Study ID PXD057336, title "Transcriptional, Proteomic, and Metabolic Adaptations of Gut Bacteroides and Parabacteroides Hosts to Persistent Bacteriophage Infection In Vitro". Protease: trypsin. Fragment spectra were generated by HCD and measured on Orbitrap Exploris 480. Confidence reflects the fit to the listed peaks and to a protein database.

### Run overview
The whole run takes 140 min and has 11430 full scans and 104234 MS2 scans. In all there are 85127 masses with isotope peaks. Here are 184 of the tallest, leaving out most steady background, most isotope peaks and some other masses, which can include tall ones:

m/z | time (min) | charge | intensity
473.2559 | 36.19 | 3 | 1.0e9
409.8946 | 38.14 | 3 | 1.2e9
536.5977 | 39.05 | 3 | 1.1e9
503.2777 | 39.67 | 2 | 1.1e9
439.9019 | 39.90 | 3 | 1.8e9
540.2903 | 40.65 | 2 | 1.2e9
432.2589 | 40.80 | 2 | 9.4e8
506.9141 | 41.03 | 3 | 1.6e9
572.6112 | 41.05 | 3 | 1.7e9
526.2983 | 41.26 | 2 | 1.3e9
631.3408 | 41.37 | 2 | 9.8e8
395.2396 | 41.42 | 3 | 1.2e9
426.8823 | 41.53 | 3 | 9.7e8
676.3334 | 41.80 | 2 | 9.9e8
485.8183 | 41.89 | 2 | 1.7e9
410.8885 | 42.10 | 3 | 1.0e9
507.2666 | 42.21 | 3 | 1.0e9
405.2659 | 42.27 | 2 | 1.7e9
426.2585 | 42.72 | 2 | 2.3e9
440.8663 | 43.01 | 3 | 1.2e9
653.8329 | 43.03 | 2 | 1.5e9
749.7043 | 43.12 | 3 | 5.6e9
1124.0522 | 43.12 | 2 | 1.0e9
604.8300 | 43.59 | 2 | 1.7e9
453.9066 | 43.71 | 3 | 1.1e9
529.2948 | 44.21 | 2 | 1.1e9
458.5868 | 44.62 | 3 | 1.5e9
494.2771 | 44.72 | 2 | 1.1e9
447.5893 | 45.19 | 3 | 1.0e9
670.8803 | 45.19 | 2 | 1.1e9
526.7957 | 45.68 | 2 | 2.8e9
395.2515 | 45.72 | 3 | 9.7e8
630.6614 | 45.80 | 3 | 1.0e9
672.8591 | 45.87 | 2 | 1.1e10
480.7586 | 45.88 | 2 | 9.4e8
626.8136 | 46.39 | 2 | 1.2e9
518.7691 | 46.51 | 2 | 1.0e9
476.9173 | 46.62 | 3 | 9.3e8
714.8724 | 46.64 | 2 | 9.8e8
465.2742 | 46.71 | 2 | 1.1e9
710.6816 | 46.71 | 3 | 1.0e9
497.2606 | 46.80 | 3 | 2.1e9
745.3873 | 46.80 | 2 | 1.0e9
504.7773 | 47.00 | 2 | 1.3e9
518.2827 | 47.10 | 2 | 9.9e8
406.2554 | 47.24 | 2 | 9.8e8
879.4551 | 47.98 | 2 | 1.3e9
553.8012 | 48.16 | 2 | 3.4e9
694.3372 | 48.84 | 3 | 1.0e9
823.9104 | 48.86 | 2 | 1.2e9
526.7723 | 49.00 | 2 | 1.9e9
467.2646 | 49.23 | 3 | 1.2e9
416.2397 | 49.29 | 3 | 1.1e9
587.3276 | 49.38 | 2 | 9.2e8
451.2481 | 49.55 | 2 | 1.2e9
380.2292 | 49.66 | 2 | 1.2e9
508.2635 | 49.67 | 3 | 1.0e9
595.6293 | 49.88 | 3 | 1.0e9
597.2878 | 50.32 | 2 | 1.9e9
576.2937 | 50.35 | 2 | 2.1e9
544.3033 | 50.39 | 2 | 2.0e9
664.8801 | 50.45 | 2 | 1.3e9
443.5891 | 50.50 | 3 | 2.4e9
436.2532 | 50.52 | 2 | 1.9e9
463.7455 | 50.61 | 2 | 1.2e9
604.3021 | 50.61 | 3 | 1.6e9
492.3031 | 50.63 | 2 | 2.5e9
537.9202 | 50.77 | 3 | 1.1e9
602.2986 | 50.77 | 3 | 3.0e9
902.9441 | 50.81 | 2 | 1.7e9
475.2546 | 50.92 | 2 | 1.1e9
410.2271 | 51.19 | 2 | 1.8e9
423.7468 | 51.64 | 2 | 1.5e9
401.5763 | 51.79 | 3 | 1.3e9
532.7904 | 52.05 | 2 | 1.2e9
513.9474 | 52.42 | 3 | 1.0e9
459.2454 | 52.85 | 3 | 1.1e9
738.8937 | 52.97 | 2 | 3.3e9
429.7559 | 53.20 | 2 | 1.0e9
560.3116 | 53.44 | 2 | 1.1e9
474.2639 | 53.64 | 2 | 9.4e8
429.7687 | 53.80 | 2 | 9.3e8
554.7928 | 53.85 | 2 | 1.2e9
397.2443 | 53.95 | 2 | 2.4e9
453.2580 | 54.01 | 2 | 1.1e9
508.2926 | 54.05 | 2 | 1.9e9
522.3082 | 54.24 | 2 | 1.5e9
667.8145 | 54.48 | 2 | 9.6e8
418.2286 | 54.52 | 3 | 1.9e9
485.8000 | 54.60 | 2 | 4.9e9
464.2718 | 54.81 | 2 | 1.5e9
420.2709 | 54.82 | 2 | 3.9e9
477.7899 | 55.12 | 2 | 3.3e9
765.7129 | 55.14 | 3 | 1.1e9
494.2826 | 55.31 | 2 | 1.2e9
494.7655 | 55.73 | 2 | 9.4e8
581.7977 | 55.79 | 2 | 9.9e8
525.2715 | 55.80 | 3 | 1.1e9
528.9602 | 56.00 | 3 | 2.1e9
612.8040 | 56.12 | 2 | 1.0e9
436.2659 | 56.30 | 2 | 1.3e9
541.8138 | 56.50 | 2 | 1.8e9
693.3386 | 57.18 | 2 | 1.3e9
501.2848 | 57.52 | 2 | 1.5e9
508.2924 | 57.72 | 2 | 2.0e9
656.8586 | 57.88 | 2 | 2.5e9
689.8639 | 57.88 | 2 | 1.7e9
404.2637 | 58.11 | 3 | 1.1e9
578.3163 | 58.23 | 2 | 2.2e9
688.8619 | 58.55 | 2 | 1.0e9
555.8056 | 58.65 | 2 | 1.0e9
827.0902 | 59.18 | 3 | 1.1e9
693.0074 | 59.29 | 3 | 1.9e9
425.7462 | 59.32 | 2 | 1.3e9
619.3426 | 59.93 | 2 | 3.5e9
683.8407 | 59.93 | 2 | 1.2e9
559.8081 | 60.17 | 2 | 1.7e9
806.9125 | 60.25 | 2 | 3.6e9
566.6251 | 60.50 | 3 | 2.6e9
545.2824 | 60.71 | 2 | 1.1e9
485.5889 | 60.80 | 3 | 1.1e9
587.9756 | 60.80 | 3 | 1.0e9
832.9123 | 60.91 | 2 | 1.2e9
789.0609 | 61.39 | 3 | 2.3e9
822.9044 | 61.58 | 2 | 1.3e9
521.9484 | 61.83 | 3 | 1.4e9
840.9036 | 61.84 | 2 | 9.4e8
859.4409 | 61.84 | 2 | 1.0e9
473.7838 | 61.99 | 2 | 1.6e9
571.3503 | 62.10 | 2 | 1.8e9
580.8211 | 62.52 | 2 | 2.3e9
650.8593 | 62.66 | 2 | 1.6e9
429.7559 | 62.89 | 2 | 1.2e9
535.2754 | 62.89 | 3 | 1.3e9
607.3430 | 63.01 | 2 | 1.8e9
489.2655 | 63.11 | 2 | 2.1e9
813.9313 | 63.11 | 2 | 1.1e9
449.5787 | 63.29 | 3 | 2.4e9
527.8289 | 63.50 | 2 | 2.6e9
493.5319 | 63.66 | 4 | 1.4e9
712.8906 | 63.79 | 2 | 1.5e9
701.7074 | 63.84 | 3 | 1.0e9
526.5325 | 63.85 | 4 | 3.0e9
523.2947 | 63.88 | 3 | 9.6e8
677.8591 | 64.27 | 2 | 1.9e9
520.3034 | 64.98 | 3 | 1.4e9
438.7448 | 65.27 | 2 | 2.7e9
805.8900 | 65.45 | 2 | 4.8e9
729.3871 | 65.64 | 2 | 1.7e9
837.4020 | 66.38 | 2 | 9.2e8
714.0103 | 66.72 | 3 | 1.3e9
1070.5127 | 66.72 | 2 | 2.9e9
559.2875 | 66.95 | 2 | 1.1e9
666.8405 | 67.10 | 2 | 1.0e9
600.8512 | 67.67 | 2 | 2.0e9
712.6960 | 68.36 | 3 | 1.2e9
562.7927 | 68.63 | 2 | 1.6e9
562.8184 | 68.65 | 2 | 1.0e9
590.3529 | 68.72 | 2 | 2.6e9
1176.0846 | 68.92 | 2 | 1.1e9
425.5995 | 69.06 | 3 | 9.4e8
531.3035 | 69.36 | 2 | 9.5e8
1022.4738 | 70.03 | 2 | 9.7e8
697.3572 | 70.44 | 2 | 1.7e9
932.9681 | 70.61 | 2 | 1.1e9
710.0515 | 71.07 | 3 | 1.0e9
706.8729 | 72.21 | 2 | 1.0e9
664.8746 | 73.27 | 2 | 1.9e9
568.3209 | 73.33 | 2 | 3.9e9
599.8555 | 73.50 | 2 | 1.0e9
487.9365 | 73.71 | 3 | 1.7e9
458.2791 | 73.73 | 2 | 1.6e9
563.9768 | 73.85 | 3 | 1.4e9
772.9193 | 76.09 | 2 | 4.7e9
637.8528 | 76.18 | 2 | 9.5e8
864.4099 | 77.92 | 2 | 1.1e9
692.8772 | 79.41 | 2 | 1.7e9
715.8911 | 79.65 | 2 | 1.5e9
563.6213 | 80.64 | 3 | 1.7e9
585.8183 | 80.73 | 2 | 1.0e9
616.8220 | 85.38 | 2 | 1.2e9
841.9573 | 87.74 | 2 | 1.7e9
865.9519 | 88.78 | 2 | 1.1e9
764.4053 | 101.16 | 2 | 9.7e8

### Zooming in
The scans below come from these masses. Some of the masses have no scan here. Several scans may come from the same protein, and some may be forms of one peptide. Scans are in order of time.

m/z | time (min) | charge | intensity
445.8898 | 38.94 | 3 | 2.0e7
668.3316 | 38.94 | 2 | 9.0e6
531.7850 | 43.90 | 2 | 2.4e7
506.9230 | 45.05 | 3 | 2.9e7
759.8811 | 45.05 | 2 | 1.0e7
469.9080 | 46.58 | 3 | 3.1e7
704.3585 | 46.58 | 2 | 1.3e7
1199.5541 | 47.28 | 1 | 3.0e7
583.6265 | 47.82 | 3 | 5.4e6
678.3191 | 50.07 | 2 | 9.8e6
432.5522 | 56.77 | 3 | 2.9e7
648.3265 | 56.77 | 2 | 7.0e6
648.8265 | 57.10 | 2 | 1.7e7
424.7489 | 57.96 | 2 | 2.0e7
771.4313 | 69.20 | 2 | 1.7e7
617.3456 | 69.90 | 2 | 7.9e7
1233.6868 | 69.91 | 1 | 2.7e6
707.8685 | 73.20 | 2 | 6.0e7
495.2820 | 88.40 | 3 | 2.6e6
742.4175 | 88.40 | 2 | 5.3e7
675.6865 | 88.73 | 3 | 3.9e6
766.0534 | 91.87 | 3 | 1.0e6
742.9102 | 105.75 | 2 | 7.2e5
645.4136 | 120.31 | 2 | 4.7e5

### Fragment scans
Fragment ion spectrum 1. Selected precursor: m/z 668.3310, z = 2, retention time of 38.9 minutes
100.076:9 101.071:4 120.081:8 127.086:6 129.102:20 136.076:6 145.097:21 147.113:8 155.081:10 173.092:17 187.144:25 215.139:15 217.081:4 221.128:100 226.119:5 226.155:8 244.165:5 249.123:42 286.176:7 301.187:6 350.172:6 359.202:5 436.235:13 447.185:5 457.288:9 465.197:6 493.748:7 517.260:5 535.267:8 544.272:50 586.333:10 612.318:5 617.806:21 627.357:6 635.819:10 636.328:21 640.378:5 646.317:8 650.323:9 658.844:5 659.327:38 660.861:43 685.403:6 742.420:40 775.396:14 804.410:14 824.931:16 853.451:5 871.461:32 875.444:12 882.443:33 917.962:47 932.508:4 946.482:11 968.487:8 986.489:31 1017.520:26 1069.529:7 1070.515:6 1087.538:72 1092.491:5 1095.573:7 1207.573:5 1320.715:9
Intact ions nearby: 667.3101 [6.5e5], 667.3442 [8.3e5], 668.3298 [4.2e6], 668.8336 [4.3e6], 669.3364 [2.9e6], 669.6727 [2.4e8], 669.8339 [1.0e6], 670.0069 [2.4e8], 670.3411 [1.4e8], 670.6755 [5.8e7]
Explained peaks: 147.113 [y1]; 244.165 [y2]; 301.187 [y3]; 457.288 [y4]; 586.333 [y5]; 685.403 [y6]; 742.420 [y7]; 871.461 [y8]; 436.235 [y8++]; 986.489 [y9]; 493.748 [y9++]; 1087.538 [y10]; 544.272 [y10++]; 617.806 [y11++]; 249.123 [b2]; 350.172 [b3]; 465.197 [b4]; 1092.491 [b10]; 129.102 [y1-H2O]; 226.155 [y2-H2O]; 853.451 [y8-H2O]; 968.487 [y9-H2O]; 1069.529 [y10-H2O]; 1070.515 [y10-NH3]; 535.267 [y10-H2O++]; 447.185 [b4-H2O]; 221.128 [a2]; 659.327 [precursor-H2O++]; 127.086 [internal GP-CO]; 155.081 [internal GP]; 217.081 [internal TD]; 120.081 [imm F]
Assignment: TFTDEGVERGPK
Estimated confidence: 99%
Source protein: DUF3078 domain-containing protein (BILFYP9_04055, A0A6N2X0L5, Bacteroides intestinalis)

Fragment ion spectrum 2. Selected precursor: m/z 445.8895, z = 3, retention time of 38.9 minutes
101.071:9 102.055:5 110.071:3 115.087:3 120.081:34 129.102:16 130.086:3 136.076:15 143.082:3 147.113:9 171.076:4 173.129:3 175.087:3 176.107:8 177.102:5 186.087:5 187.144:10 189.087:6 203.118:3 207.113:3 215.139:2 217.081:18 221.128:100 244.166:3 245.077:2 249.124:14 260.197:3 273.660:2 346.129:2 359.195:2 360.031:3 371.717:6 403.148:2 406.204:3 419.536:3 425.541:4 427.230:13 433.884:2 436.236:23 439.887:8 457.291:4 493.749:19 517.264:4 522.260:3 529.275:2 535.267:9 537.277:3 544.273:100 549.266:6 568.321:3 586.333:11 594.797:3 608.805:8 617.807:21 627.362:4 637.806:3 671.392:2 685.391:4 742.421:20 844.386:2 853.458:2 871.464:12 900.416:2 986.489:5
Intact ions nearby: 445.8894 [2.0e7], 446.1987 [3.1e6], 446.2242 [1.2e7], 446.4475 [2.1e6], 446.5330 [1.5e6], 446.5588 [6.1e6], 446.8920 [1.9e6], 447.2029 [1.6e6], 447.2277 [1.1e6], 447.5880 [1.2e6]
Same neutral mass as scan 1, at another charge and at about the same time. The peaks in common include that scan's y5, y7, y8, y8++, y9, y9++, y10++ and y11++.
Explained peaks: 147.113 [y1]; 244.166 [y2]; 457.291 [y4]; 586.333 [y5]; 742.421 [y7]; 371.717 [y7++]; 871.464 [y8]; 436.236 [y8++]; 986.489 [y9]; 493.749 [y9++]; 544.273 [y10++]; 617.807 [y11++]; 249.124 [b2]; 129.102 [y1-H2O]; 130.086 [y1-NH3]; 568.321 [y5-H2O]; 853.458 [y8-H2O]; 427.230 [y8-H2O++]; 535.267 [y10-H2O++]; 608.805 [y11-H2O++]; 221.128 [a2]; 439.887 [precursor-H2O+++]; 189.087 [internal TD-CO]; 217.081 [internal TD]; 245.077 [internal DE]; 403.148 [internal TDEG]; 102.055 [imm E]; 120.081 [imm F]
Assignment: TFTDEGVERGPK
Estimated confidence: 99%
Source protein: DUF3078 domain-containing protein (BILFYP9_04055, A0A6N2X0L5, Bacteroides intestinalis)

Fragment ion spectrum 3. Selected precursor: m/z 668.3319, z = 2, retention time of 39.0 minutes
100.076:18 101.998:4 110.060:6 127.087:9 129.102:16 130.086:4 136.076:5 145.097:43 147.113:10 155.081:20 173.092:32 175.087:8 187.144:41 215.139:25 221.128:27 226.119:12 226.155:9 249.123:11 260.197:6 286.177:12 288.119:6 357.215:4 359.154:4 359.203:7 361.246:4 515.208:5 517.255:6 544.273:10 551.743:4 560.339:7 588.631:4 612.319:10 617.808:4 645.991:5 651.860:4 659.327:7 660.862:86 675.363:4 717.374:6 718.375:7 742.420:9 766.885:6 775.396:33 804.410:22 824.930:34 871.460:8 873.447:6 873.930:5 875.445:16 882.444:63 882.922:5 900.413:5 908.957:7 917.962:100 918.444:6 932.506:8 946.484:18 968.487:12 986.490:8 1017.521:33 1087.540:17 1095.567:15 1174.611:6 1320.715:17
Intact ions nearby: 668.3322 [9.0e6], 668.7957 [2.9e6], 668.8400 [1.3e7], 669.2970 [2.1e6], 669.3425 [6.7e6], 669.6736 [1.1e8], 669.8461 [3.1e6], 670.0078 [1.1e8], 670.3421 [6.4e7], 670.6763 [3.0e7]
Same precursor as scan 1 and at about the same time. Shared peaks include scan 1's b2, y1, y7, y8, y9, y10, y10++ and y11++.
Explained peaks: 147.113 [y1]; 742.420 [y7]; 871.460 [y8]; 986.490 [y9]; 1087.540 [y10]; 544.273 [y10++]; 617.808 [y11++]; 249.123 [b2]; 129.102 [y1-H2O]; 130.086 [y1-NH3]; 226.155 [y2-H2O]; 968.487 [y9-H2O]; 221.128 [a2]; 659.327 [precursor-H2O++]
Assignment: TFTDEGVERGPK
Estimated confidence: 90%
Source protein: DUF3078 domain-containing protein (BILFYP9_04055, A0A6N2X0L5, Bacteroides intestinalis)

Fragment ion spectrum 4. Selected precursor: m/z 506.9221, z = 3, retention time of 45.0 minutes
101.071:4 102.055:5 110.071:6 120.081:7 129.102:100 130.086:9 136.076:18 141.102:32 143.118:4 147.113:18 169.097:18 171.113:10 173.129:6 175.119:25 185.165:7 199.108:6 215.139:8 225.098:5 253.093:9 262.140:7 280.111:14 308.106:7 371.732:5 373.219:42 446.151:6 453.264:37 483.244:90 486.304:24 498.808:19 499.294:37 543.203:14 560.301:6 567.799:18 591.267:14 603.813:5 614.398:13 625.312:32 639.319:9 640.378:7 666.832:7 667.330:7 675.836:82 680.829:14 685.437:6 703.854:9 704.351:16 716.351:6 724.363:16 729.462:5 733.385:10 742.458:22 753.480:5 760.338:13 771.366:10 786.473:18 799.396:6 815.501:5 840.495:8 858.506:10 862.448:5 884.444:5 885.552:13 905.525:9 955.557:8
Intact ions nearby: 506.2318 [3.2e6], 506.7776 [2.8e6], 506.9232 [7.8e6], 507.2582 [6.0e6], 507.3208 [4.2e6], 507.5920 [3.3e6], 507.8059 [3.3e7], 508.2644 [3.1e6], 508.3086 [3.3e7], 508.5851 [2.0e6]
Explained peaks: 175.119 [y1]; 373.219 [y3]; 486.304 [y4]; 614.398 [y5]; 685.437 [y6]; 742.458 [y7]; 371.732 [y7++]; 905.525 [y8]; 453.264 [y8++]; 567.799 [y10++]; 625.312 [y11++]; 675.836 [y12++]; 724.363 [y13++]; 483.244 [y13+++]; 169.097 [b2]; 666.832 [y12-H2O++]; 141.102 [a2]; 171.113 [internal PT-CO]; 199.108 [internal PT]; 446.151 [internal TDND]; 543.203 [internal PTDND]; 136.076 [imm Y]; 667.330 [y12-H2O++ isotope]
Assignment: APTDNDYGAKLPTR
Estimated confidence: 99%
Source protein: Beta-galactosidase (DWZ32_08075, A0AB37MEQ9, Bacteroides intestinalis)
Likely also present: REILQISR (2+), giving 640.378 [b5]; 729.462 [y6]; 840.495 [b7]; 858.506 [y7]

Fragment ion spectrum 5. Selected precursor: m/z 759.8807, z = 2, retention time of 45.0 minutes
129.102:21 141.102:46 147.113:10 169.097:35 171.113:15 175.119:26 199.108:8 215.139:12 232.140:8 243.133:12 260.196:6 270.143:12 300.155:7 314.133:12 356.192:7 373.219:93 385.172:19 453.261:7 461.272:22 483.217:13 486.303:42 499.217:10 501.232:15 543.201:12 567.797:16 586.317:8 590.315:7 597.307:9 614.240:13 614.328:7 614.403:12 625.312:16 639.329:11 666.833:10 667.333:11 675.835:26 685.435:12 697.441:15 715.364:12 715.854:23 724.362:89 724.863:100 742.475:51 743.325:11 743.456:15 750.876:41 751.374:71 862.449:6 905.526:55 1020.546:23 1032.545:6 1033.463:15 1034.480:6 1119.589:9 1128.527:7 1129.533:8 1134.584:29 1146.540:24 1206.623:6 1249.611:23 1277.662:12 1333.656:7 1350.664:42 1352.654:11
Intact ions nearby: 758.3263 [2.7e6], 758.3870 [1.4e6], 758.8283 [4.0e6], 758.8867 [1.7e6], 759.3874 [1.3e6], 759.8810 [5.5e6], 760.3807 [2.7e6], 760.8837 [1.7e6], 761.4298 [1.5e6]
Same neutral mass as scan 4, in a different charge state and at about the same time. Shared peaks include scan 4's y5, y6, y8, y8++, y10++, y11++, y12++ and y13++.
Explained peaks: 175.119 [y1]; 373.219 [y3]; 486.303 [y4]; 614.403 [y5]; 685.435 [y6]; 905.526 [y8]; 453.261 [y8++]; 1020.546 [y9]; 1134.584 [y10]; 567.797 [y10++]; 1249.611 [y11]; 625.312 [y11++]; 1350.664 [y12]; 675.835 [y12++]; 724.362 [y13++]; 169.097 [b2]; 270.143 [b3]; 385.172 [b4]; 499.217 [b5]; 614.240 [b6]; 1033.463 [b10]; 1146.540 [b11]; 356.192 [y3-NH3]; 666.833 [y12-H2O++]; 715.364 [y13-H2O++]; 715.854 [y13-NH3++]; 1128.527 [b11-H2O]; 141.102 [a2]; 750.876 [precursor-H2O++]; 751.374 [precursor-NH3++]; 171.113 [internal PT-CO]; 199.108 [internal PT]; 314.133 [internal PTD]; 543.201 [internal PTDND]; 667.333 [y12-H2O++ isotope]; 724.863 [y13++ isotope]; 1129.533 [b11-H2O isotope]
Assignment: APTDNDYGAKLPTR
Estimated confidence: 99%
Source protein: Beta-galactosidase (DWZ32_08075, A0AB37MEQ9, Bacteroides intestinalis)

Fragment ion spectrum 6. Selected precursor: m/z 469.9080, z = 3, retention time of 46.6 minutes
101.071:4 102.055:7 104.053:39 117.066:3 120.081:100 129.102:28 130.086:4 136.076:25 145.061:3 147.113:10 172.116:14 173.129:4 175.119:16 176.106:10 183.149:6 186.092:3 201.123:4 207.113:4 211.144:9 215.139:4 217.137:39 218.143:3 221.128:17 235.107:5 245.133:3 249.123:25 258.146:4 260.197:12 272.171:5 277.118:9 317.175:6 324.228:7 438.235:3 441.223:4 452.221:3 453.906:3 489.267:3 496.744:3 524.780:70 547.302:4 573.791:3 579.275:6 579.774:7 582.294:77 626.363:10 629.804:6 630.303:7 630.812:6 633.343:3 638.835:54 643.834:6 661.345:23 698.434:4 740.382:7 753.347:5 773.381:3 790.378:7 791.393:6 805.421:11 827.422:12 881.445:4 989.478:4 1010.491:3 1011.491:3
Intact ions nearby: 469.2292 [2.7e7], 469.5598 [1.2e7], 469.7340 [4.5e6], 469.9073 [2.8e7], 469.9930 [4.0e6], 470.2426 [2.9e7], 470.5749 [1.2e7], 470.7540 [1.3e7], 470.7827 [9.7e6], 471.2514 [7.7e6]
Explained peaks: 175.119 [y1]; 805.421 [y6]; 524.780 [y8++]; 582.294 [y9++]; 638.835 [y10++]; 245.133 [b2]; 217.137 [a2]; 183.149 [internal PI-CO]; 211.144 [internal PI]; 101.071 [imm Q]; 102.055 [imm E]; 104.053 [imm M]; 136.076 [imm Y]; 218.143 [a2 isotope]
Assignment: MLDSRPIQYER
Estimated confidence: 99%
Source protein: Beta-galactosidase (DWZ32_08075, A0AB37MEQ9, Bacteroides intestinalis)

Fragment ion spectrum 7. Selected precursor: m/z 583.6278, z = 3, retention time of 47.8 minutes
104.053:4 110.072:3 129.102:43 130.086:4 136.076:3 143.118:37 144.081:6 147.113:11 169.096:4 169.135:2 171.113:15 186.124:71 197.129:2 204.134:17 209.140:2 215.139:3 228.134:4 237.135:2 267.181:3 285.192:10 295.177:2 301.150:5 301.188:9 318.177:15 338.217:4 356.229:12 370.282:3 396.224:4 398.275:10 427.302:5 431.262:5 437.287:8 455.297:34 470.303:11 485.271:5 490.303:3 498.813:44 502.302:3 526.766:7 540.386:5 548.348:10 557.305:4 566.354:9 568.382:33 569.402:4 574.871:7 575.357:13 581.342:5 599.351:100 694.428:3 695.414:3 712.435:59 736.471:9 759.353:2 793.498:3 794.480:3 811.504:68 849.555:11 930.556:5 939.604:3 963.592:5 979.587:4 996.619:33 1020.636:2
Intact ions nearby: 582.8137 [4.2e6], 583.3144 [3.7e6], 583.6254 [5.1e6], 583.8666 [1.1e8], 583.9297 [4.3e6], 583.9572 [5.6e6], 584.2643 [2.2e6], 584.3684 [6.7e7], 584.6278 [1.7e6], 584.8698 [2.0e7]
Explained peaks: 147.113 [y1]; 204.134 [y2]; 301.188 [y3]; 557.305 [y6]; 129.102 [y1-H2O]; 130.086 [y1-NH3]; 186.124 [y2-H2O]; 215.139 [a2]; 104.053 [imm M]; 136.076 [imm Y]
Assignment: EIYKGQMDNINAAPGK
Estimated confidence: 35%
Source protein: Beta-galactosidase (DWZ32_08075, A0AB37MEQ9, Bacteroides intestinalis), if the peptide is right
Likely also present: AVGKVIPALNGK (2+), giving 171.113 [b2]; 228.134 [b3]; 318.177 [y3]; 356.229 [b4]; 431.262 [y4]; 455.297 [b5]; 502.302 [y5]; 568.382 [b6]; 599.351 [y6]; 712.435 [y7]; 736.471 [b8]; 811.504 [y8]; 849.555 [b9]; 939.604 [y9]; 996.619 [y10]

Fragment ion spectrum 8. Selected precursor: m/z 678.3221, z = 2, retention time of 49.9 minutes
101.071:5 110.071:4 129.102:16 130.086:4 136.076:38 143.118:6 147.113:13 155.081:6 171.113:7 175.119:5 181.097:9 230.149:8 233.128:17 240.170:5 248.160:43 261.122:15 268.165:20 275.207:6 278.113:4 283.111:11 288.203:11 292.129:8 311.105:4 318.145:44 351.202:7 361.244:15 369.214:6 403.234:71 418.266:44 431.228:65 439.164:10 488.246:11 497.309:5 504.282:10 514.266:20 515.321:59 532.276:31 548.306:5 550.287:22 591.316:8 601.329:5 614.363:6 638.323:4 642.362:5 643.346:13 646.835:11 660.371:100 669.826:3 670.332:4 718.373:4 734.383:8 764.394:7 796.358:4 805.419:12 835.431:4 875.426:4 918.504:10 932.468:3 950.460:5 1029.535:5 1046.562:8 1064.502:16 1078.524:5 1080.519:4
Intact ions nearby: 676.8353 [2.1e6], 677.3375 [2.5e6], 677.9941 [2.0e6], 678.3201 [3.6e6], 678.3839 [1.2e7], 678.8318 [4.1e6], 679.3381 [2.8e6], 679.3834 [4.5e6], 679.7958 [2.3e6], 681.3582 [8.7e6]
Explained peaks: 147.113 [y1]; 1078.524 [y10]; 278.113 [b2]; 129.102 [y1-H2O]; 130.086 [y1-NH3]; 136.076 [imm Y]
Assignment: YNSEDDSVSVIK
Estimated confidence: 40%
Also possible: YQNNAYLSPER via the M+1 peak (prob. 15%)
Another sequence also explains some of the peaks.
Source protein: Glucosamine inositolphosphorylceramide transferase 1 N-terminal domain-containing protein (DWX27_06880, A0AAQ0RU66, Bacteroides intestinalis), if the peptide is right

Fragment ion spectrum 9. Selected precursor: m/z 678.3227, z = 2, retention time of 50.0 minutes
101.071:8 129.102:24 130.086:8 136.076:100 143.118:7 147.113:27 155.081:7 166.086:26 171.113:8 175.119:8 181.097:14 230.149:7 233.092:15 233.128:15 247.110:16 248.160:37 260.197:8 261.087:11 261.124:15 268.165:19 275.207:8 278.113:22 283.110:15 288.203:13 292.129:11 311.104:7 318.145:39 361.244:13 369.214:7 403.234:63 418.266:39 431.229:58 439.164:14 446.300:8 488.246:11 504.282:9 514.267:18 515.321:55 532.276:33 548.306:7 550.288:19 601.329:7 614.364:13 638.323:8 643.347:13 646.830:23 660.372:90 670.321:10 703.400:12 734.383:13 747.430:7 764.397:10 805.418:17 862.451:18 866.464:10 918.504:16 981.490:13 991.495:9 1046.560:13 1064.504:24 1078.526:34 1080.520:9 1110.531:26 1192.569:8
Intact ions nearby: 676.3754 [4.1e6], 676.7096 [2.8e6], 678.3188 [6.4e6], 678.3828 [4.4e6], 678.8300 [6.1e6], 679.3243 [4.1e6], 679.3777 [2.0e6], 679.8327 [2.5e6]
Explained peaks: 147.113 [y1]; 260.197 [y2]; 446.300 [y4]; 747.430 [y7]; 862.451 [y8]; 991.495 [y9]; 1078.526 [y10]; 1192.569 [y11]; 278.113 [b2]; 129.102 [y1-H2O]; 130.086 [y1-NH3]; 261.087 [b2-NH3]; 136.076 [imm Y]
Assignment: YNSEDDSVSVIK
Estimated confidence: 99%
Source protein: Glucosamine inositolphosphorylceramide transferase 1 N-terminal domain-containing protein (DWX27_06880, A0AAQ0RU66, Bacteroides intestinalis)
Likely also present: VM[Oxidation]EDYGAVTEVK (2+), giving 247.110 [b2]; 703.400 [y7]; 866.464 [y8]; 981.490 [y9]; 1110.531 [y10]

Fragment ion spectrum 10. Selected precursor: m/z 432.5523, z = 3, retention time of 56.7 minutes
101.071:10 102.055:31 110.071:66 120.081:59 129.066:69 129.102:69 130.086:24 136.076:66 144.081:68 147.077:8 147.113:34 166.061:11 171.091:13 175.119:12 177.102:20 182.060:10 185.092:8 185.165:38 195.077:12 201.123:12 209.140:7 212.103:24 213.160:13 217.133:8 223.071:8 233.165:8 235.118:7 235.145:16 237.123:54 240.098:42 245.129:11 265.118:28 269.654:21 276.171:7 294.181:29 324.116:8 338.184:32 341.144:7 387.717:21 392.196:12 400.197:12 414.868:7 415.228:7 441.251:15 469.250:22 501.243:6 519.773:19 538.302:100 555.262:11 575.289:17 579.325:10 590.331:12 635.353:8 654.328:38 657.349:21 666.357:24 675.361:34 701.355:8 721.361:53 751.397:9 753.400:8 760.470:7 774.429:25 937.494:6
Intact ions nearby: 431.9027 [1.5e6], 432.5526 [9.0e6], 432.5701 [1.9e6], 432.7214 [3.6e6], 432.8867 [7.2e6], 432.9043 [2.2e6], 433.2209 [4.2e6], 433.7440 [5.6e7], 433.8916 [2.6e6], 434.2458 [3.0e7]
Explained peaks: 147.113 [y1]; 294.181 [y2]; 441.251 [y3]; 538.302 [y4]; 269.654 [y4++]; 675.361 [y5]; 338.184 [y5++]; 774.429 [y6]; 387.717 [y6++]; 937.494 [y7]; 469.250 [y7++]; 519.773 [y8++]; 129.102 [y1-H2O]; 130.086 [y1-NH3]; 276.171 [y2-H2O]; 575.289 [y9-NH3++]; 240.098 [b2-H2O]; 341.144 [b3-H2O]; 102.055 [a1]; 217.133 [internal PF-CO]; 235.118 [internal HP]; 237.123 [internal TY-CO]; 245.129 [internal PF]; 265.118 [internal TY]; 392.196 [internal PFF]; 400.197 [internal YVH]; 501.243 [internal TYVH]; 101.071 [imm Q]; 110.071 [imm H]; 120.081 [imm F]; 136.076 [imm Y]
Assignment: EQTYVHPFFK
Estimated confidence: 99%
Source protein: Beta-galactosidase (DWZ32_08075, A0AB37MEQ9, Bacteroides intestinalis)

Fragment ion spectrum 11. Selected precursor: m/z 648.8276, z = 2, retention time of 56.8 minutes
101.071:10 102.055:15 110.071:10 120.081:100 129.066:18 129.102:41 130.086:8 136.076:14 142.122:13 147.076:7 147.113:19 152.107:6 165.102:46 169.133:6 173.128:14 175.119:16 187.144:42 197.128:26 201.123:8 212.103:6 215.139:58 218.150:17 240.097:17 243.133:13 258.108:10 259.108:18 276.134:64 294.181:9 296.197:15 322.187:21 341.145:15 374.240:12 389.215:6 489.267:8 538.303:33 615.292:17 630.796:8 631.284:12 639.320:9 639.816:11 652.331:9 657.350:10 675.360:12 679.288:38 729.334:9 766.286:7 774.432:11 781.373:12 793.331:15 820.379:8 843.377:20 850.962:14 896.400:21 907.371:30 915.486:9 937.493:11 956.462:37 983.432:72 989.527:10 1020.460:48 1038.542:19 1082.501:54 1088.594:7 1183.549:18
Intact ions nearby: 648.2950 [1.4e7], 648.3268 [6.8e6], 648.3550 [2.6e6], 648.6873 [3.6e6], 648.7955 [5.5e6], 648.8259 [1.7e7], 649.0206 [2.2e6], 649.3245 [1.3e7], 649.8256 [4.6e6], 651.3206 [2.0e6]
Explained peaks: 147.113 [y1]; 294.181 [y2]; 538.303 [y4]; 675.360 [y5]; 774.432 [y6]; 937.493 [y7]; 1038.542 [y8]; 258.108 [b2]; 129.102 [y1-H2O]; 130.086 [y1-NH3]; 240.097 [b2-H2O]; 341.145 [b3-H2O]; 102.055 [a1]; 639.320 [precursor-H2O++]; 639.816 [precursor-NH3++]; 101.071 [imm Q]; 110.071 [imm H]; 120.081 [imm F]; 136.076 [imm Y]
Assignment: EQTYVHPFFK via the M+1 peak
Estimated confidence: 99%
Source protein: Beta-galactosidase (DWZ32_08075, A0AB37MEQ9, Bacteroides intestinalis)

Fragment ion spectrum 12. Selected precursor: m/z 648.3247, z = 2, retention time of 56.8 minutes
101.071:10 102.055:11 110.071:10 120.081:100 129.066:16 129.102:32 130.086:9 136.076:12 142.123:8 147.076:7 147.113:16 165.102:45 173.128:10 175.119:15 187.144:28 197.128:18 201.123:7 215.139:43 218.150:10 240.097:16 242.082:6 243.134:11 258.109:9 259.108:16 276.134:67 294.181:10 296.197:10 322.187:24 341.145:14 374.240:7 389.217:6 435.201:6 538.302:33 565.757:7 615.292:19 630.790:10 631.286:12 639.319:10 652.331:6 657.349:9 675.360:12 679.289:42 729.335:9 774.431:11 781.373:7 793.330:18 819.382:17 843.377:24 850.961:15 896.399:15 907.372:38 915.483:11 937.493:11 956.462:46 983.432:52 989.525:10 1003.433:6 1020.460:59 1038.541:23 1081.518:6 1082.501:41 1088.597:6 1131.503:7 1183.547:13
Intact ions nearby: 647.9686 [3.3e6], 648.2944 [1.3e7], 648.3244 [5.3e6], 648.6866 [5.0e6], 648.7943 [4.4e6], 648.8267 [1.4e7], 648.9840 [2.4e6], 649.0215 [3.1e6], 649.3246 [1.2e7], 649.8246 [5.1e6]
Same neutral mass as scan 10, at another charge and at about the same time. Recurring here: that scan's y1, y2, y4, y5, y6 and y7.
Explained peaks: 147.113 [y1]; 294.181 [y2]; 538.302 [y4]; 675.360 [y5]; 774.431 [y6]; 937.493 [y7]; 1038.541 [y8]; 258.109 [b2]; 129.102 [y1-H2O]; 130.086 [y1-NH3]; 240.097 [b2-H2O]; 341.145 [b3-H2O]; 102.055 [a1]; 639.319 [precursor-H2O++]; 101.071 [imm Q]; 110.071 [imm H]; 120.081 [imm F]; 136.076 [imm Y]
Assignment: EQTYVHPFFK
Estimated confidence: 99%
Source protein: Beta-galactosidase (DWZ32_08075, A0AB37MEQ9, Bacteroides intestinalis)
Likely also present: FQLNNPM[Oxidation]MER (2+), giving 175.119 [y1]; 276.134 [b2]; 389.217 [b3]; 435.201 [y3]; 679.289 [y5]; 793.330 [y6]; 907.372 [y7]; 1020.460 [y8]

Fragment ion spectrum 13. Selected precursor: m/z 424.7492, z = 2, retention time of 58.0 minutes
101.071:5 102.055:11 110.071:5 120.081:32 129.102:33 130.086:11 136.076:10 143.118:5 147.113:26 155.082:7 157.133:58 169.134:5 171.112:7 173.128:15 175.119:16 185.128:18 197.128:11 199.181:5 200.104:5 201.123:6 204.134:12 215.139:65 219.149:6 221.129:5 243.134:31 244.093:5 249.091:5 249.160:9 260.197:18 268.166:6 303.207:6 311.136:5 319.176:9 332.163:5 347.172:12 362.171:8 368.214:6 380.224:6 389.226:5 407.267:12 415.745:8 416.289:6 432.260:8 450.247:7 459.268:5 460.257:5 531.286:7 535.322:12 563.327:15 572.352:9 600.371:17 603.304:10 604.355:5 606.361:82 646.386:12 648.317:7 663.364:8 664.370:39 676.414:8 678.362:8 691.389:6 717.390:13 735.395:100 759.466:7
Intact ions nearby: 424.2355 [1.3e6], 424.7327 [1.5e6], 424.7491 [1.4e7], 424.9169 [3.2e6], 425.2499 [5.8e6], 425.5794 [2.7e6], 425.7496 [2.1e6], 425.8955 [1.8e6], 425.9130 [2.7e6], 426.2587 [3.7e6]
Explained peaks: 147.113 [y1]; 260.197 [y2]; 407.267 [y3]; 535.322 [y5]; 268.166 [y5++]; 606.361 [y6]; 735.395 [y7]; 243.134 [b2]; 129.102 [y1-H2O]; 130.086 [y1-NH3]; 717.390 [y7-H2O]; 215.139 [a2]; 415.745 [precursor-H2O++]; 200.104 [internal AGA]; 347.172 [internal AGAF]; 102.055 [imm E]; 120.081 [imm F]
Assignment: IEAGAFLK
Estimated confidence: 99%
Source protein: DUF3078 domain-containing protein (BILFYP9_04055, A0A6N2X0L5, Bacteroides intestinalis)

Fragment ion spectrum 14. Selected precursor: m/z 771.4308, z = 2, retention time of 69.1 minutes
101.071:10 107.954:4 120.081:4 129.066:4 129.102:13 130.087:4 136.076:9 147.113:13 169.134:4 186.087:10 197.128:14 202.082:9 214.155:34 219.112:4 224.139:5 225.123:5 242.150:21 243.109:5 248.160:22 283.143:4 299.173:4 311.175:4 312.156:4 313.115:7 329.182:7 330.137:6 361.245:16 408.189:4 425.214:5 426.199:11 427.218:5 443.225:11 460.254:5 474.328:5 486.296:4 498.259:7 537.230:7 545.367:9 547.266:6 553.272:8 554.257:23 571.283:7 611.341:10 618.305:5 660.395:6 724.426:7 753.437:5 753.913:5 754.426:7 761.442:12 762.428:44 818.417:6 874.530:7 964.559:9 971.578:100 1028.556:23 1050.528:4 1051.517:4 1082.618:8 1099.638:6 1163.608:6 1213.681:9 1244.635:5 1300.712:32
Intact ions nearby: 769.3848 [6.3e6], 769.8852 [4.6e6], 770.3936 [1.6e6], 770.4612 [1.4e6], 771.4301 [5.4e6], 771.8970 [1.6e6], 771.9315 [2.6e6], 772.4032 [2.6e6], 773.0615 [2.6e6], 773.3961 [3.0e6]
Explained peaks: 147.113 [y1]; 248.160 [y2]; 361.245 [y3]; 474.328 [y4]; 545.367 [y5]; 660.395 [y6]; 761.442 [y7]; 874.530 [y8]; 971.578 [y9]; 486.296 [y9++]; 1099.638 [y10]; 1213.681 [y11]; 1300.712 [y12]; 242.150 [b2]; 329.182 [b3]; 443.225 [b4]; 571.283 [b5]; 129.102 [y1-H2O]; 130.087 [y1-NH3]; 1082.618 [y10-NH3]; 224.139 [b2-H2O]; 225.123 [b2-NH3]; 311.175 [b3-H2O]; 312.156 [b3-NH3]; 425.214 [b4-H2O]; 426.199 [b4-NH3]; 553.272 [b5-H2O]; 554.257 [b5-NH3]; 1050.528 [b10-H2O]; 1163.608 [b11-H2O]; 101.071 [a1]; 214.155 [a2]; 762.428 [precursor-H2O++]; 202.082 [internal SN]; 243.109 [internal NQ]; 427.218 [internal PLTD]; 498.259 [internal PLTDA]; 611.341 [internal PLTDAI]
Assignment: QLSNQPLTDAIITK
Estimated confidence: 99%
Source protein: Glucosamine inositolphosphorylceramide transferase 1 N-terminal domain-containing protein (DWX27_06880, A0AAQ0RU66, Bacteroides intestinalis)
Likely also present: ANLSEPISLAPM[Oxidation]QR (2+), giving 186.087 [b2]; 299.173 [b3]; 547.266 [y4]; 618.305 [y5]; 818.417 [y7]; 1028.556 [y9]; 1244.635 [y11]

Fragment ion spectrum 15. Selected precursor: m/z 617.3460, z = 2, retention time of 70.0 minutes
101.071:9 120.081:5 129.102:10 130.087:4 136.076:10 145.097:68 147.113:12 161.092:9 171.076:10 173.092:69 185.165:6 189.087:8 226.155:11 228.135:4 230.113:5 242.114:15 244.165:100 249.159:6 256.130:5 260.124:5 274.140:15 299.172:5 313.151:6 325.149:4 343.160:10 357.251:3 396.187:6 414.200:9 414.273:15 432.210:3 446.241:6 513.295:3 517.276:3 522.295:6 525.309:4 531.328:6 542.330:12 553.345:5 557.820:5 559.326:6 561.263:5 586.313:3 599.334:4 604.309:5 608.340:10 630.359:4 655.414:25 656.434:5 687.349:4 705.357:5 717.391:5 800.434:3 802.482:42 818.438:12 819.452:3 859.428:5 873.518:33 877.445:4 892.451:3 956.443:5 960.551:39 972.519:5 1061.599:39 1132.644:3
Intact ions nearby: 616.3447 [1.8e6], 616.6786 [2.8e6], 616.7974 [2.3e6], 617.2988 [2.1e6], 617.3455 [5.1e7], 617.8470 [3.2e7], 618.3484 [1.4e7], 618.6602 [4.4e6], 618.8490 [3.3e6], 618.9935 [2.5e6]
Explained peaks: 147.113 [y1]; 244.165 [y2]; 357.251 [y3]; 414.273 [y4]; 542.330 [y5]; 655.414 [y6]; 802.482 [y7]; 873.518 [y8]; 960.551 [y9]; 1061.599 [y10]; 1132.644 [y11]; 173.092 [b2]; 274.140 [b3]; 432.210 [b5]; 877.445 [b9]; 129.102 [y1-H2O]; 130.087 [y1-NH3]; 226.155 [y2-H2O]; 522.295 [y10-H2O++]; 557.820 [y11-H2O++]; 256.130 [b3-H2O]; 343.160 [b4-H2O]; 414.200 [b5-H2O]; 561.263 [b6-H2O]; 859.428 [b9-H2O]; 972.519 [b10-H2O]; 145.097 [a2]; 608.340 [precursor-H2O++]; 161.092 [internal TS-CO]; 171.076 [internal TS-H2O]; 189.087 [internal TS]; 242.114 [internal ATS-H2O]; 260.124 [internal ATS]; 299.172 [internal LQG]; 446.241 [internal FLQG]; 101.071 [imm Q]; 120.081 [imm F]
Assignment: TATSAFLQGIPK
Estimated confidence: 99%
Source protein: Beta-galactosidase (DWZ32_08075, A0AB37MEQ9, Bacteroides intestinalis)

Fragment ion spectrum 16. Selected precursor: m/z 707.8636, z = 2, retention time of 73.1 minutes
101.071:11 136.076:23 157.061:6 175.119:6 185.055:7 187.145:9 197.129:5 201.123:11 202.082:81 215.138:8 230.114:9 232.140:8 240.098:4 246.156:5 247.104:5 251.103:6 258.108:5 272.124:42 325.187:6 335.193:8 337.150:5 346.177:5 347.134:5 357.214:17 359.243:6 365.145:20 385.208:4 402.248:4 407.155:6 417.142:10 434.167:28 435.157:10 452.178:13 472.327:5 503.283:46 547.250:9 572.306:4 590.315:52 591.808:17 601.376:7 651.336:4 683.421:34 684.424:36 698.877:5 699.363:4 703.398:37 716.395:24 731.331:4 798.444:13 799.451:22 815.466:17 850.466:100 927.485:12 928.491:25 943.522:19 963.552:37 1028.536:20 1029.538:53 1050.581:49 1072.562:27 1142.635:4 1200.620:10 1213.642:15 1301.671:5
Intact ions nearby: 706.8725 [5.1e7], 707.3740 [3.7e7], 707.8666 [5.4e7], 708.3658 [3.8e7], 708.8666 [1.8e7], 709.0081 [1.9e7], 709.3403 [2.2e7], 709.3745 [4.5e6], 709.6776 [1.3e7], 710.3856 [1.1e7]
Explained peaks: 335.193 [y3]; 503.283 [y5]; 590.315 [y6]; 703.398 [y7]; 850.466 [y8]; 963.552 [y9]; 1050.581 [y10]; 1213.642 [y11]; 202.082 [b2]; 365.145 [b3]; 452.178 [b4]; 572.306 [y6-H2O]; 185.055 [b2-NH3]; 347.134 [b3-H2O]; 434.167 [b4-H2O]; 547.250 [b5-H2O]; 337.150 [a3]; 201.123 [internal SI]; 251.103 [internal YS]; 136.076 [imm Y]
Assignment: SNYSIFLSPASTK
Estimated confidence: 99%
Source protein: DUF3078 domain-containing protein (BILFYP9_04055, A0A6N2X0L5, Bacteroides intestinalis)
Likely also present: VGDITEDPIAAVGR (2+), giving 175.119 [y1]; 232.140 [y2]; 272.124 [b3]; 385.208 [b4]; 402.248 [y4]; 683.421 [y7]; 798.444 [y8]; 927.485 [y9]; 1028.536 [y10]

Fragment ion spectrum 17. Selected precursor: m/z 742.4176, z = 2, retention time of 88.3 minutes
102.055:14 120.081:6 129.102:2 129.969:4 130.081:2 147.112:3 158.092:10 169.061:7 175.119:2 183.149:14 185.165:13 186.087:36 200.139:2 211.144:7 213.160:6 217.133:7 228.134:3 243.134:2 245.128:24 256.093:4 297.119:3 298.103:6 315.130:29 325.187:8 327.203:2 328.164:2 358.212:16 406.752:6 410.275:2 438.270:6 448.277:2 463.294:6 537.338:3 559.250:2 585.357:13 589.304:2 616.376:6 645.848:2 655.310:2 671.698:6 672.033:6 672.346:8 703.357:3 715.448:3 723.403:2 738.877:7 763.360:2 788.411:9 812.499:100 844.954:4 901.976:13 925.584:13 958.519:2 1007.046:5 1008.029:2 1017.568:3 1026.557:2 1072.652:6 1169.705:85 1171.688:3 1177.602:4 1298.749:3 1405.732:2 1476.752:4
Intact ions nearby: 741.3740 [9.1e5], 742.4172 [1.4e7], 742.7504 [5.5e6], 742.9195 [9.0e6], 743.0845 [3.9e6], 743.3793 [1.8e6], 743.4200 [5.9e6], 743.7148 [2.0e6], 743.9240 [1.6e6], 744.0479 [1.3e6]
Explained peaks: 175.119 [y1]; 616.376 [y6]; 715.448 [y7]; 812.499 [y8]; 406.752 [y8++]; 925.584 [y9]; 463.294 [y9++]; 1072.652 [y10]; 1169.705 [y11]; 585.357 [y11++]; 1298.749 [y12]; 186.087 [b2]; 315.130 [b3]; 559.250 [b5]; 169.061 [b2-NH3]; 297.119 [b3-H2O]; 298.103 [b3-NH3]; 655.310 [b6-NH3]; 158.092 [a2]; 183.149 [internal LP-CO]; 211.144 [internal LP]; 217.133 [internal PF-CO]; 245.128 [internal PF]; 358.212 [internal PFL]; 102.055 [imm E]; 120.081 [imm F]
Assignment: NAEPFLPVGTVIAR
Estimated confidence: 99%
Source protein: Beta-galactosidase (DWZ32_08075, A0AB37MEQ9, Bacteroides intestinalis)
Likely also present: LVPINLVADIC[Carbamidomethyl]GNGKNVTTVK (3+), giving 147.112 [y1]; 213.160 [b2]; 448.277 [y4]; 537.338 [b5]; 1017.568 [y10]; 1177.602 [y11]; 1476.752 [y14]

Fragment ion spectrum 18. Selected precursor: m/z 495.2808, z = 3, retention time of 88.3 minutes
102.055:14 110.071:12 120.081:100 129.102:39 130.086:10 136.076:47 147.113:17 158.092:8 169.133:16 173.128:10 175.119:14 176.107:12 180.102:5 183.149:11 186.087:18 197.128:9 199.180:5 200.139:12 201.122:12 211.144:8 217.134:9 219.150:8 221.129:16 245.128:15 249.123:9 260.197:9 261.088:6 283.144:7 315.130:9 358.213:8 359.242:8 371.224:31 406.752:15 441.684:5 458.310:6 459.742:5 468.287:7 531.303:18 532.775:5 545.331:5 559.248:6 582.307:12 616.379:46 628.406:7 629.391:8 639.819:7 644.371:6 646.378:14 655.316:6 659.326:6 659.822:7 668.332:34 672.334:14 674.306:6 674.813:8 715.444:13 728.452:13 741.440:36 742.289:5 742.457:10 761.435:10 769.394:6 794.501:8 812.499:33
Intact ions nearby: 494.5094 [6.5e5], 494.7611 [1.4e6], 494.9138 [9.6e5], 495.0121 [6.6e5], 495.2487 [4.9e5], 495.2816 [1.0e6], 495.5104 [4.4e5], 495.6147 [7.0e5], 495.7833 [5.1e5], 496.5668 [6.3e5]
Same neutral mass as scan 17, in a different charge state and at about the same time. Recurring here: that scan's b2, b3, b5, y1, y6, y7, y8 and y8++.
Explained peaks: 175.119 [y1]; 359.242 [y3]; 458.310 [y4]; 616.379 [y6]; 715.444 [y7]; 812.499 [y8]; 406.752 [y8++]; 186.087 [b2]; 315.130 [b3]; 559.248 [b5]; 672.334 [b6]; 769.394 [b7]; 655.316 [b6-NH3]; 158.092 [a2]; 358.213 [internal PFL]; 102.055 [imm E]; 120.081 [imm F]
Assignment: NAEPFLPVGTVIAR
Estimated confidence: 99%
Source protein: Beta-galactosidase (DWZ32_08075, A0AB37MEQ9, Bacteroides intestinalis)

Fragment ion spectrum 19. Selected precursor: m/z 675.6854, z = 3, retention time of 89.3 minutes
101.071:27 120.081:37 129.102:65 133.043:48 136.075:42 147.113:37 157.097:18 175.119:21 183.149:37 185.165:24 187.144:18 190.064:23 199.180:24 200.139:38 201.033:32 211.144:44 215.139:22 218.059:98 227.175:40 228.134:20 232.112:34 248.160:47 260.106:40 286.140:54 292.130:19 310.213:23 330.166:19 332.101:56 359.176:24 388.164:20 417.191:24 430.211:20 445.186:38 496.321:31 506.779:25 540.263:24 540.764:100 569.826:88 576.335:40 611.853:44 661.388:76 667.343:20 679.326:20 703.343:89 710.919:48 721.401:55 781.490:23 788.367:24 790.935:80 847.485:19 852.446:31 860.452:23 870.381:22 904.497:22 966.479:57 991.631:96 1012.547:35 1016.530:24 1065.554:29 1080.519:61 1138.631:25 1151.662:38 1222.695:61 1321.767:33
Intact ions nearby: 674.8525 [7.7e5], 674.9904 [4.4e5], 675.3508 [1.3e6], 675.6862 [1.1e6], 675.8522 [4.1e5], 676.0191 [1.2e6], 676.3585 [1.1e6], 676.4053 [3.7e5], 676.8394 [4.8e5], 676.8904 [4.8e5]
Explained peaks: 147.113 [y1]; 248.160 [y2]; 781.490 [y7]; 991.631 [y9]; 496.321 [y9++]; 1151.662 [y10]; 576.335 [y10++]; 1222.695 [y11]; 611.853 [y11++]; 1321.767 [y12]; 661.388 [y12++]; 710.919 [y13++]; 790.935 [y14++]; 847.485 [y15++]; 904.497 [y16++]; 218.059 [b2]; 332.101 [b3]; 445.186 [b4]; 129.102 [y1-H2O]; 190.064 [a2]; 417.191 [a4]; 359.176 [internal C[Carbamidomethyl]VV]; 388.164 [internal C[Carbamidomethyl]NL]; 430.211 [internal C[Carbamidomethyl]VVA]; 133.043 [imm C(cam)]
Assignment: GC[Carbamidomethyl]NLC[Carbamidomethyl]VVAC[Carbamidomethyl]PLHVIALTK
Estimated confidence: 99%
Source protein: Ferredoxin family protein (DW712_01585, A0A415ANY8, Bacteroides intestinalis)

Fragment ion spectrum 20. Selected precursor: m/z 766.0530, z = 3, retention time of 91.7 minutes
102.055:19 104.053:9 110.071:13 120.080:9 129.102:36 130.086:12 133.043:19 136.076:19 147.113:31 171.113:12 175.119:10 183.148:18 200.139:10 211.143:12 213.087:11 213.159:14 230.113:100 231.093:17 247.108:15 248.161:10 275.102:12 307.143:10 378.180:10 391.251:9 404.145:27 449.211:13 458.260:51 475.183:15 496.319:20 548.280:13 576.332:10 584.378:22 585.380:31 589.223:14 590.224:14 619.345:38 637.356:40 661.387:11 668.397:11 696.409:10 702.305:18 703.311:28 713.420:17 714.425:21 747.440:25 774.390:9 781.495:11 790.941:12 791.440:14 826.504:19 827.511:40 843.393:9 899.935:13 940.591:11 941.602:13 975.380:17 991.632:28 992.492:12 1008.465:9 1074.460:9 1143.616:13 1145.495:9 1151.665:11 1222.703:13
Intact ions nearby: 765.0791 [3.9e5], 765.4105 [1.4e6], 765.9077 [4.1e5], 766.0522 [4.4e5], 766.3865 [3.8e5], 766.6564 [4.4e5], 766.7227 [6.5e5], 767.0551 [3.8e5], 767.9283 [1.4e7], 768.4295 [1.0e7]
Explained peaks: 147.113 [y1]; 248.161 [y2]; 781.495 [y7]; 391.251 [y7++]; 991.632 [y9]; 496.319 [y9++]; 1151.665 [y10]; 576.332 [y10++]; 1222.703 [y11]; 661.387 [y12++]; 790.941 [y14++]; 975.380 [b8]; 1074.460 [b9]; 1145.495 [b10]; 129.102 [y1-H2O]; 130.086 [y1-NH3]; 110.071 [imm H]; 133.043 [imm C(cam)]; 791.440 [y14++ isotope]
Assignment: C[Pyro-carbamidomethyl]KGC[Carbamidomethyl]NLC[Carbamidomethyl]VVAC[Carbamidomethyl]PLHVIALTK
Estimated confidence: 35%
Source protein: Ferredoxin family protein (DW712_01585, A0A415ANY8, Bacteroides intestinalis), if the peptide is right

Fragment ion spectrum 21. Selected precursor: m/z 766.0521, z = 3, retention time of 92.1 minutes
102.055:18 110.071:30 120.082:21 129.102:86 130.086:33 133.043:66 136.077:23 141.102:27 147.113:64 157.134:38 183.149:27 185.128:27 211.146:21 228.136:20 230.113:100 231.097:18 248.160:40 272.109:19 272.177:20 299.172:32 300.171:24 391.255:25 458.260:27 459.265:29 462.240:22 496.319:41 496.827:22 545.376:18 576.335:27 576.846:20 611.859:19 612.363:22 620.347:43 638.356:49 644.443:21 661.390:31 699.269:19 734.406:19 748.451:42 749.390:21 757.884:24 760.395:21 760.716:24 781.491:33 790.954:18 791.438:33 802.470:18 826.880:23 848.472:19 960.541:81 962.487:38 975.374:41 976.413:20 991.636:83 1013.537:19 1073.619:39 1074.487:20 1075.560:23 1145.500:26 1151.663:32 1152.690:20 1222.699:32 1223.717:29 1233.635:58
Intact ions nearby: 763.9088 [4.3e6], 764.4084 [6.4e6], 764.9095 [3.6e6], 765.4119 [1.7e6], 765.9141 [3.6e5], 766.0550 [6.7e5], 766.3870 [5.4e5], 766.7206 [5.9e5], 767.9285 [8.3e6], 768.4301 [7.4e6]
Explained peaks: 147.113 [y1]; 248.160 [y2]; 545.376 [y5]; 644.443 [y6]; 781.491 [y7]; 391.255 [y7++]; 991.636 [y9]; 496.319 [y9++]; 1151.663 [y10]; 576.335 [y10++]; 1222.699 [y11]; 611.859 [y11++]; 661.390 [y12++]; 975.374 [b8]; 1145.500 [b10]; 129.102 [y1-H2O]; 130.086 [y1-NH3]; 272.109 [b2-NH3]; 699.269 [b6-NH3]; 133.043 [a1]; 110.071 [imm H]; 612.363 [y11++ isotope]
Assignment: C[Carbamidomethyl]KGC[Carbamidomethyl]N[Ammonia-loss]LC[Carbamidomethyl]VVAC[Carbamidomethyl]PLHVIALTK
Estimated confidence: 35%
Source protein: Ferredoxin family protein (DW712_01585, A0A415ANY8, Bacteroides intestinalis), if the peptide is right

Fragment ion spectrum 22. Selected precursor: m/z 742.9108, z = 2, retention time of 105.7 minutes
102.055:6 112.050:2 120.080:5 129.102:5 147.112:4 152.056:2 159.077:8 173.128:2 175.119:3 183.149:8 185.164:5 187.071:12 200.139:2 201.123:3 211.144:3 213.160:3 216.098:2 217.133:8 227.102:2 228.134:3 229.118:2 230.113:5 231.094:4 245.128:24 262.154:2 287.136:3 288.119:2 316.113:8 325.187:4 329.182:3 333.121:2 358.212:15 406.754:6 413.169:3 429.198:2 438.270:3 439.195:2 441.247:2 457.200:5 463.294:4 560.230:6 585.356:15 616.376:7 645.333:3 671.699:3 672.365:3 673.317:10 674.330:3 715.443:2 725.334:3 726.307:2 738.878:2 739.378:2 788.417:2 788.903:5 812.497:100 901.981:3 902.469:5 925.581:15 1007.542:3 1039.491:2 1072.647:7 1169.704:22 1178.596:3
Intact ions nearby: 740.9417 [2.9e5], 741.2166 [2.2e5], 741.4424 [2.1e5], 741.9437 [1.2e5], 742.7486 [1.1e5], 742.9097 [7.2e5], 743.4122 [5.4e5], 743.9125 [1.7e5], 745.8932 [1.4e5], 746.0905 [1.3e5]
Compared with scan 17, this peptide measures about 0.99 Da heavier. Recurring here: that scan's y7, y8, y8++, y9, y9++, y10, y11 and y11++. Moved by the same mass: that scan's b2 to 187.071, b3 to 316.113, b5 to 560.230.
Explained peaks: 175.119 [y1]; 616.376 [y6]; 715.443 [y7]; 812.497 [y8]; 406.754 [y8++]; 925.581 [y9]; 463.294 [y9++]; 1072.647 [y10]; 1169.704 [y11]; 585.356 [y11++]; 187.071 [b2]; 316.113 [b3]; 413.169 [b4]; 560.230 [b5]; 673.317 [b6]; 159.077 [a2]; 288.119 [a3]; 173.128 [internal TV-CO]; 183.149 [internal LP-CO]; 185.164 [internal VI-CO]; 201.123 [internal TV]; 211.144 [internal LP]; 213.160 [internal VI]; 217.133 [internal PF-CO]; 227.102 [internal EP]; 245.128 [internal PF]; 358.212 [internal PFL]; 102.055 [imm E]; 120.080 [imm F]
Assignment: N[Deamidated]AEPFLPVGTVIAR
Estimated confidence: 98%
Source protein: Beta-galactosidase (DWZ32_08075, A0AB37MEQ9, Bacteroides intestinalis)

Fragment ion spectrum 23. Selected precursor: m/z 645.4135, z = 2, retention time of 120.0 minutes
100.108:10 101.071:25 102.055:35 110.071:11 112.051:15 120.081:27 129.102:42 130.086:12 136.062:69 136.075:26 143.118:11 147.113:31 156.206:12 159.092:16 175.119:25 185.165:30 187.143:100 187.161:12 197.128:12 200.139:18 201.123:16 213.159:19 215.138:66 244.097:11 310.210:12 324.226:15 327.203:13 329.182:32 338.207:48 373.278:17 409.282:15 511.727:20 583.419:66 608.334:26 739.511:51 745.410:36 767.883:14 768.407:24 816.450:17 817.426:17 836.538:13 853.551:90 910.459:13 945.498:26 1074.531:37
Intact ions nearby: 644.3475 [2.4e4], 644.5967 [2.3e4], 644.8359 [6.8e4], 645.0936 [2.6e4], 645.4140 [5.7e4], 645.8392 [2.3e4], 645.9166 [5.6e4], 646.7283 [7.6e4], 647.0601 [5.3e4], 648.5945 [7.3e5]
Explained peaks: 147.113 [y1]; 373.278 [y3]; 583.419 [y5]; 739.511 [y7]; 853.551 [y8]; 338.207 [b3]; 608.334 [b6]; 129.102 [y1-H2O]; 130.086 [y1-NH3]; 836.538 [y8-NH3]; 197.128 [a2]; 310.210 [a3]; 324.226 [internal PIL]; 327.203 [internal LVN]; 101.071 [imm Q]
Assignment: [Gln->pyro-Glu]-QLLVNGVPILIK
Estimated confidence: 99%
Source protein: Beta-galactosidase (DWZ32_08075, A0AB37MEQ9, Bacteroides intestinalis)

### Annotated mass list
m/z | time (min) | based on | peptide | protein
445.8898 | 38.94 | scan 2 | TFTDEGVERGPK | DUF3078 domain-containing protein (A0A6N2X0L5)
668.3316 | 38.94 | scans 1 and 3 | TFTDEGVERGPK | DUF3078 domain-containing protein (A0A6N2X0L5)
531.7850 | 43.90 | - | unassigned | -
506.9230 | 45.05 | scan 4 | APTDNDYGAKLPTR | Beta-galactosidase (A0AB37MEQ9)
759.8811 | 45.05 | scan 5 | APTDNDYGAKLPTR | Beta-galactosidase (A0AB37MEQ9)
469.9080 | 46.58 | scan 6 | MLDSRPIQYER | Beta-galactosidase (A0AB37MEQ9)
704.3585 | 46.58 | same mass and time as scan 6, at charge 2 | MLDSRPIQYER | Beta-galactosidase (A0AB37MEQ9)
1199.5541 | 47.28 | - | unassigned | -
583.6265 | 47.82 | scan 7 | EIYKGQMDNINAAPGK (only a guess) | Beta-galactosidase (A0AB37MEQ9), if the peptide is right
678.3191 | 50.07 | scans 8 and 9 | YNSEDDSVSVIK | Glucosamine inositolphosphorylceramide transferase 1 N-terminal domain-containing protein (A0AAQ0RU66)
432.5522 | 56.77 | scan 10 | EQTYVHPFFK | Beta-galactosidase (A0AB37MEQ9)
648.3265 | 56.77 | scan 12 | EQTYVHPFFK | Beta-galactosidase (A0AB37MEQ9)
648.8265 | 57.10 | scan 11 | EQTYVHPFFK via the M+1 peak | Beta-galactosidase (A0AB37MEQ9)
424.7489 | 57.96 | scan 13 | IEAGAFLK | DUF3078 domain-containing protein (A0A6N2X0L5)
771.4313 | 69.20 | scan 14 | QLSNQPLTDAIITK | Glucosamine inositolphosphorylceramide transferase 1 N-terminal domain-containing protein (A0AAQ0RU66)
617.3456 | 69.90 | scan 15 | TATSAFLQGIPK | Beta-galactosidase (A0AB37MEQ9)
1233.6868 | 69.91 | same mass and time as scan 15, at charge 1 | TATSAFLQGIPK | Beta-galactosidase (A0AB37MEQ9)
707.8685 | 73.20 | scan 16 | SNYSIFLSPASTK | DUF3078 domain-containing protein (A0A6N2X0L5)
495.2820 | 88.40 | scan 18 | NAEPFLPVGTVIAR | Beta-galactosidase (A0AB37MEQ9)
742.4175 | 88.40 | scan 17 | NAEPFLPVGTVIAR | Beta-galactosidase (A0AB37MEQ9)
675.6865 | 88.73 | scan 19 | GC[Carbamidomethyl]NLC[Carbamidomethyl]VVAC[Carbamidomethyl]PLHVIALTK | Ferredoxin family protein (A0A415ANY8)
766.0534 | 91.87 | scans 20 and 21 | C[Carbamidomethyl]KGC[Carbamidomethyl]N[Ammonia-loss]LC[Carbamidomethyl]VVAC[Carbamidomethyl]PLHVIALTK (only a guess) | Ferredoxin family protein (A0A415ANY8), if the peptide is right
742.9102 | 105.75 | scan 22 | N[Deamidated]AEPFLPVGTVIAR | Beta-galactosidase (A0AB37MEQ9)
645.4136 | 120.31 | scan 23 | [Gln->pyro-Glu]-QLLVNGVPILIK | Beta-galactosidase (A0AB37MEQ9)

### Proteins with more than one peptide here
- Scans 1, 2, 3, 13 and 16: 3 peptides of DUF3078 domain-containing protein (BILFYP9_04055, A0A6N2X0L5, Bacteroides intestinalis). These scans cover residues 161-173, 198-205 and 267-278 of its 293 residues.
- Scans 4, 5, 6, 10, 11, 12, 15, 17, 18, 22 and 23: 6 peptides of Beta-galactosidase (DWZ32_08075, A0AB37MEQ9, Bacteroides intestinalis). These scans cover residues 362-373, 502-512, 695-706, 724-747 and 807-820 of its 1071 residues. Scan 7 may belong here too.
- Scans 9 and 14: 2 peptides of Glucosamine inositolphosphorylceramide transferase 1 N-terminal domain-containing protein (DWX27_06880, A0AAQ0RU66, Bacteroides intestinalis). These scans cover residues 126-151 of its 287 residues. Scan 8 may belong here too.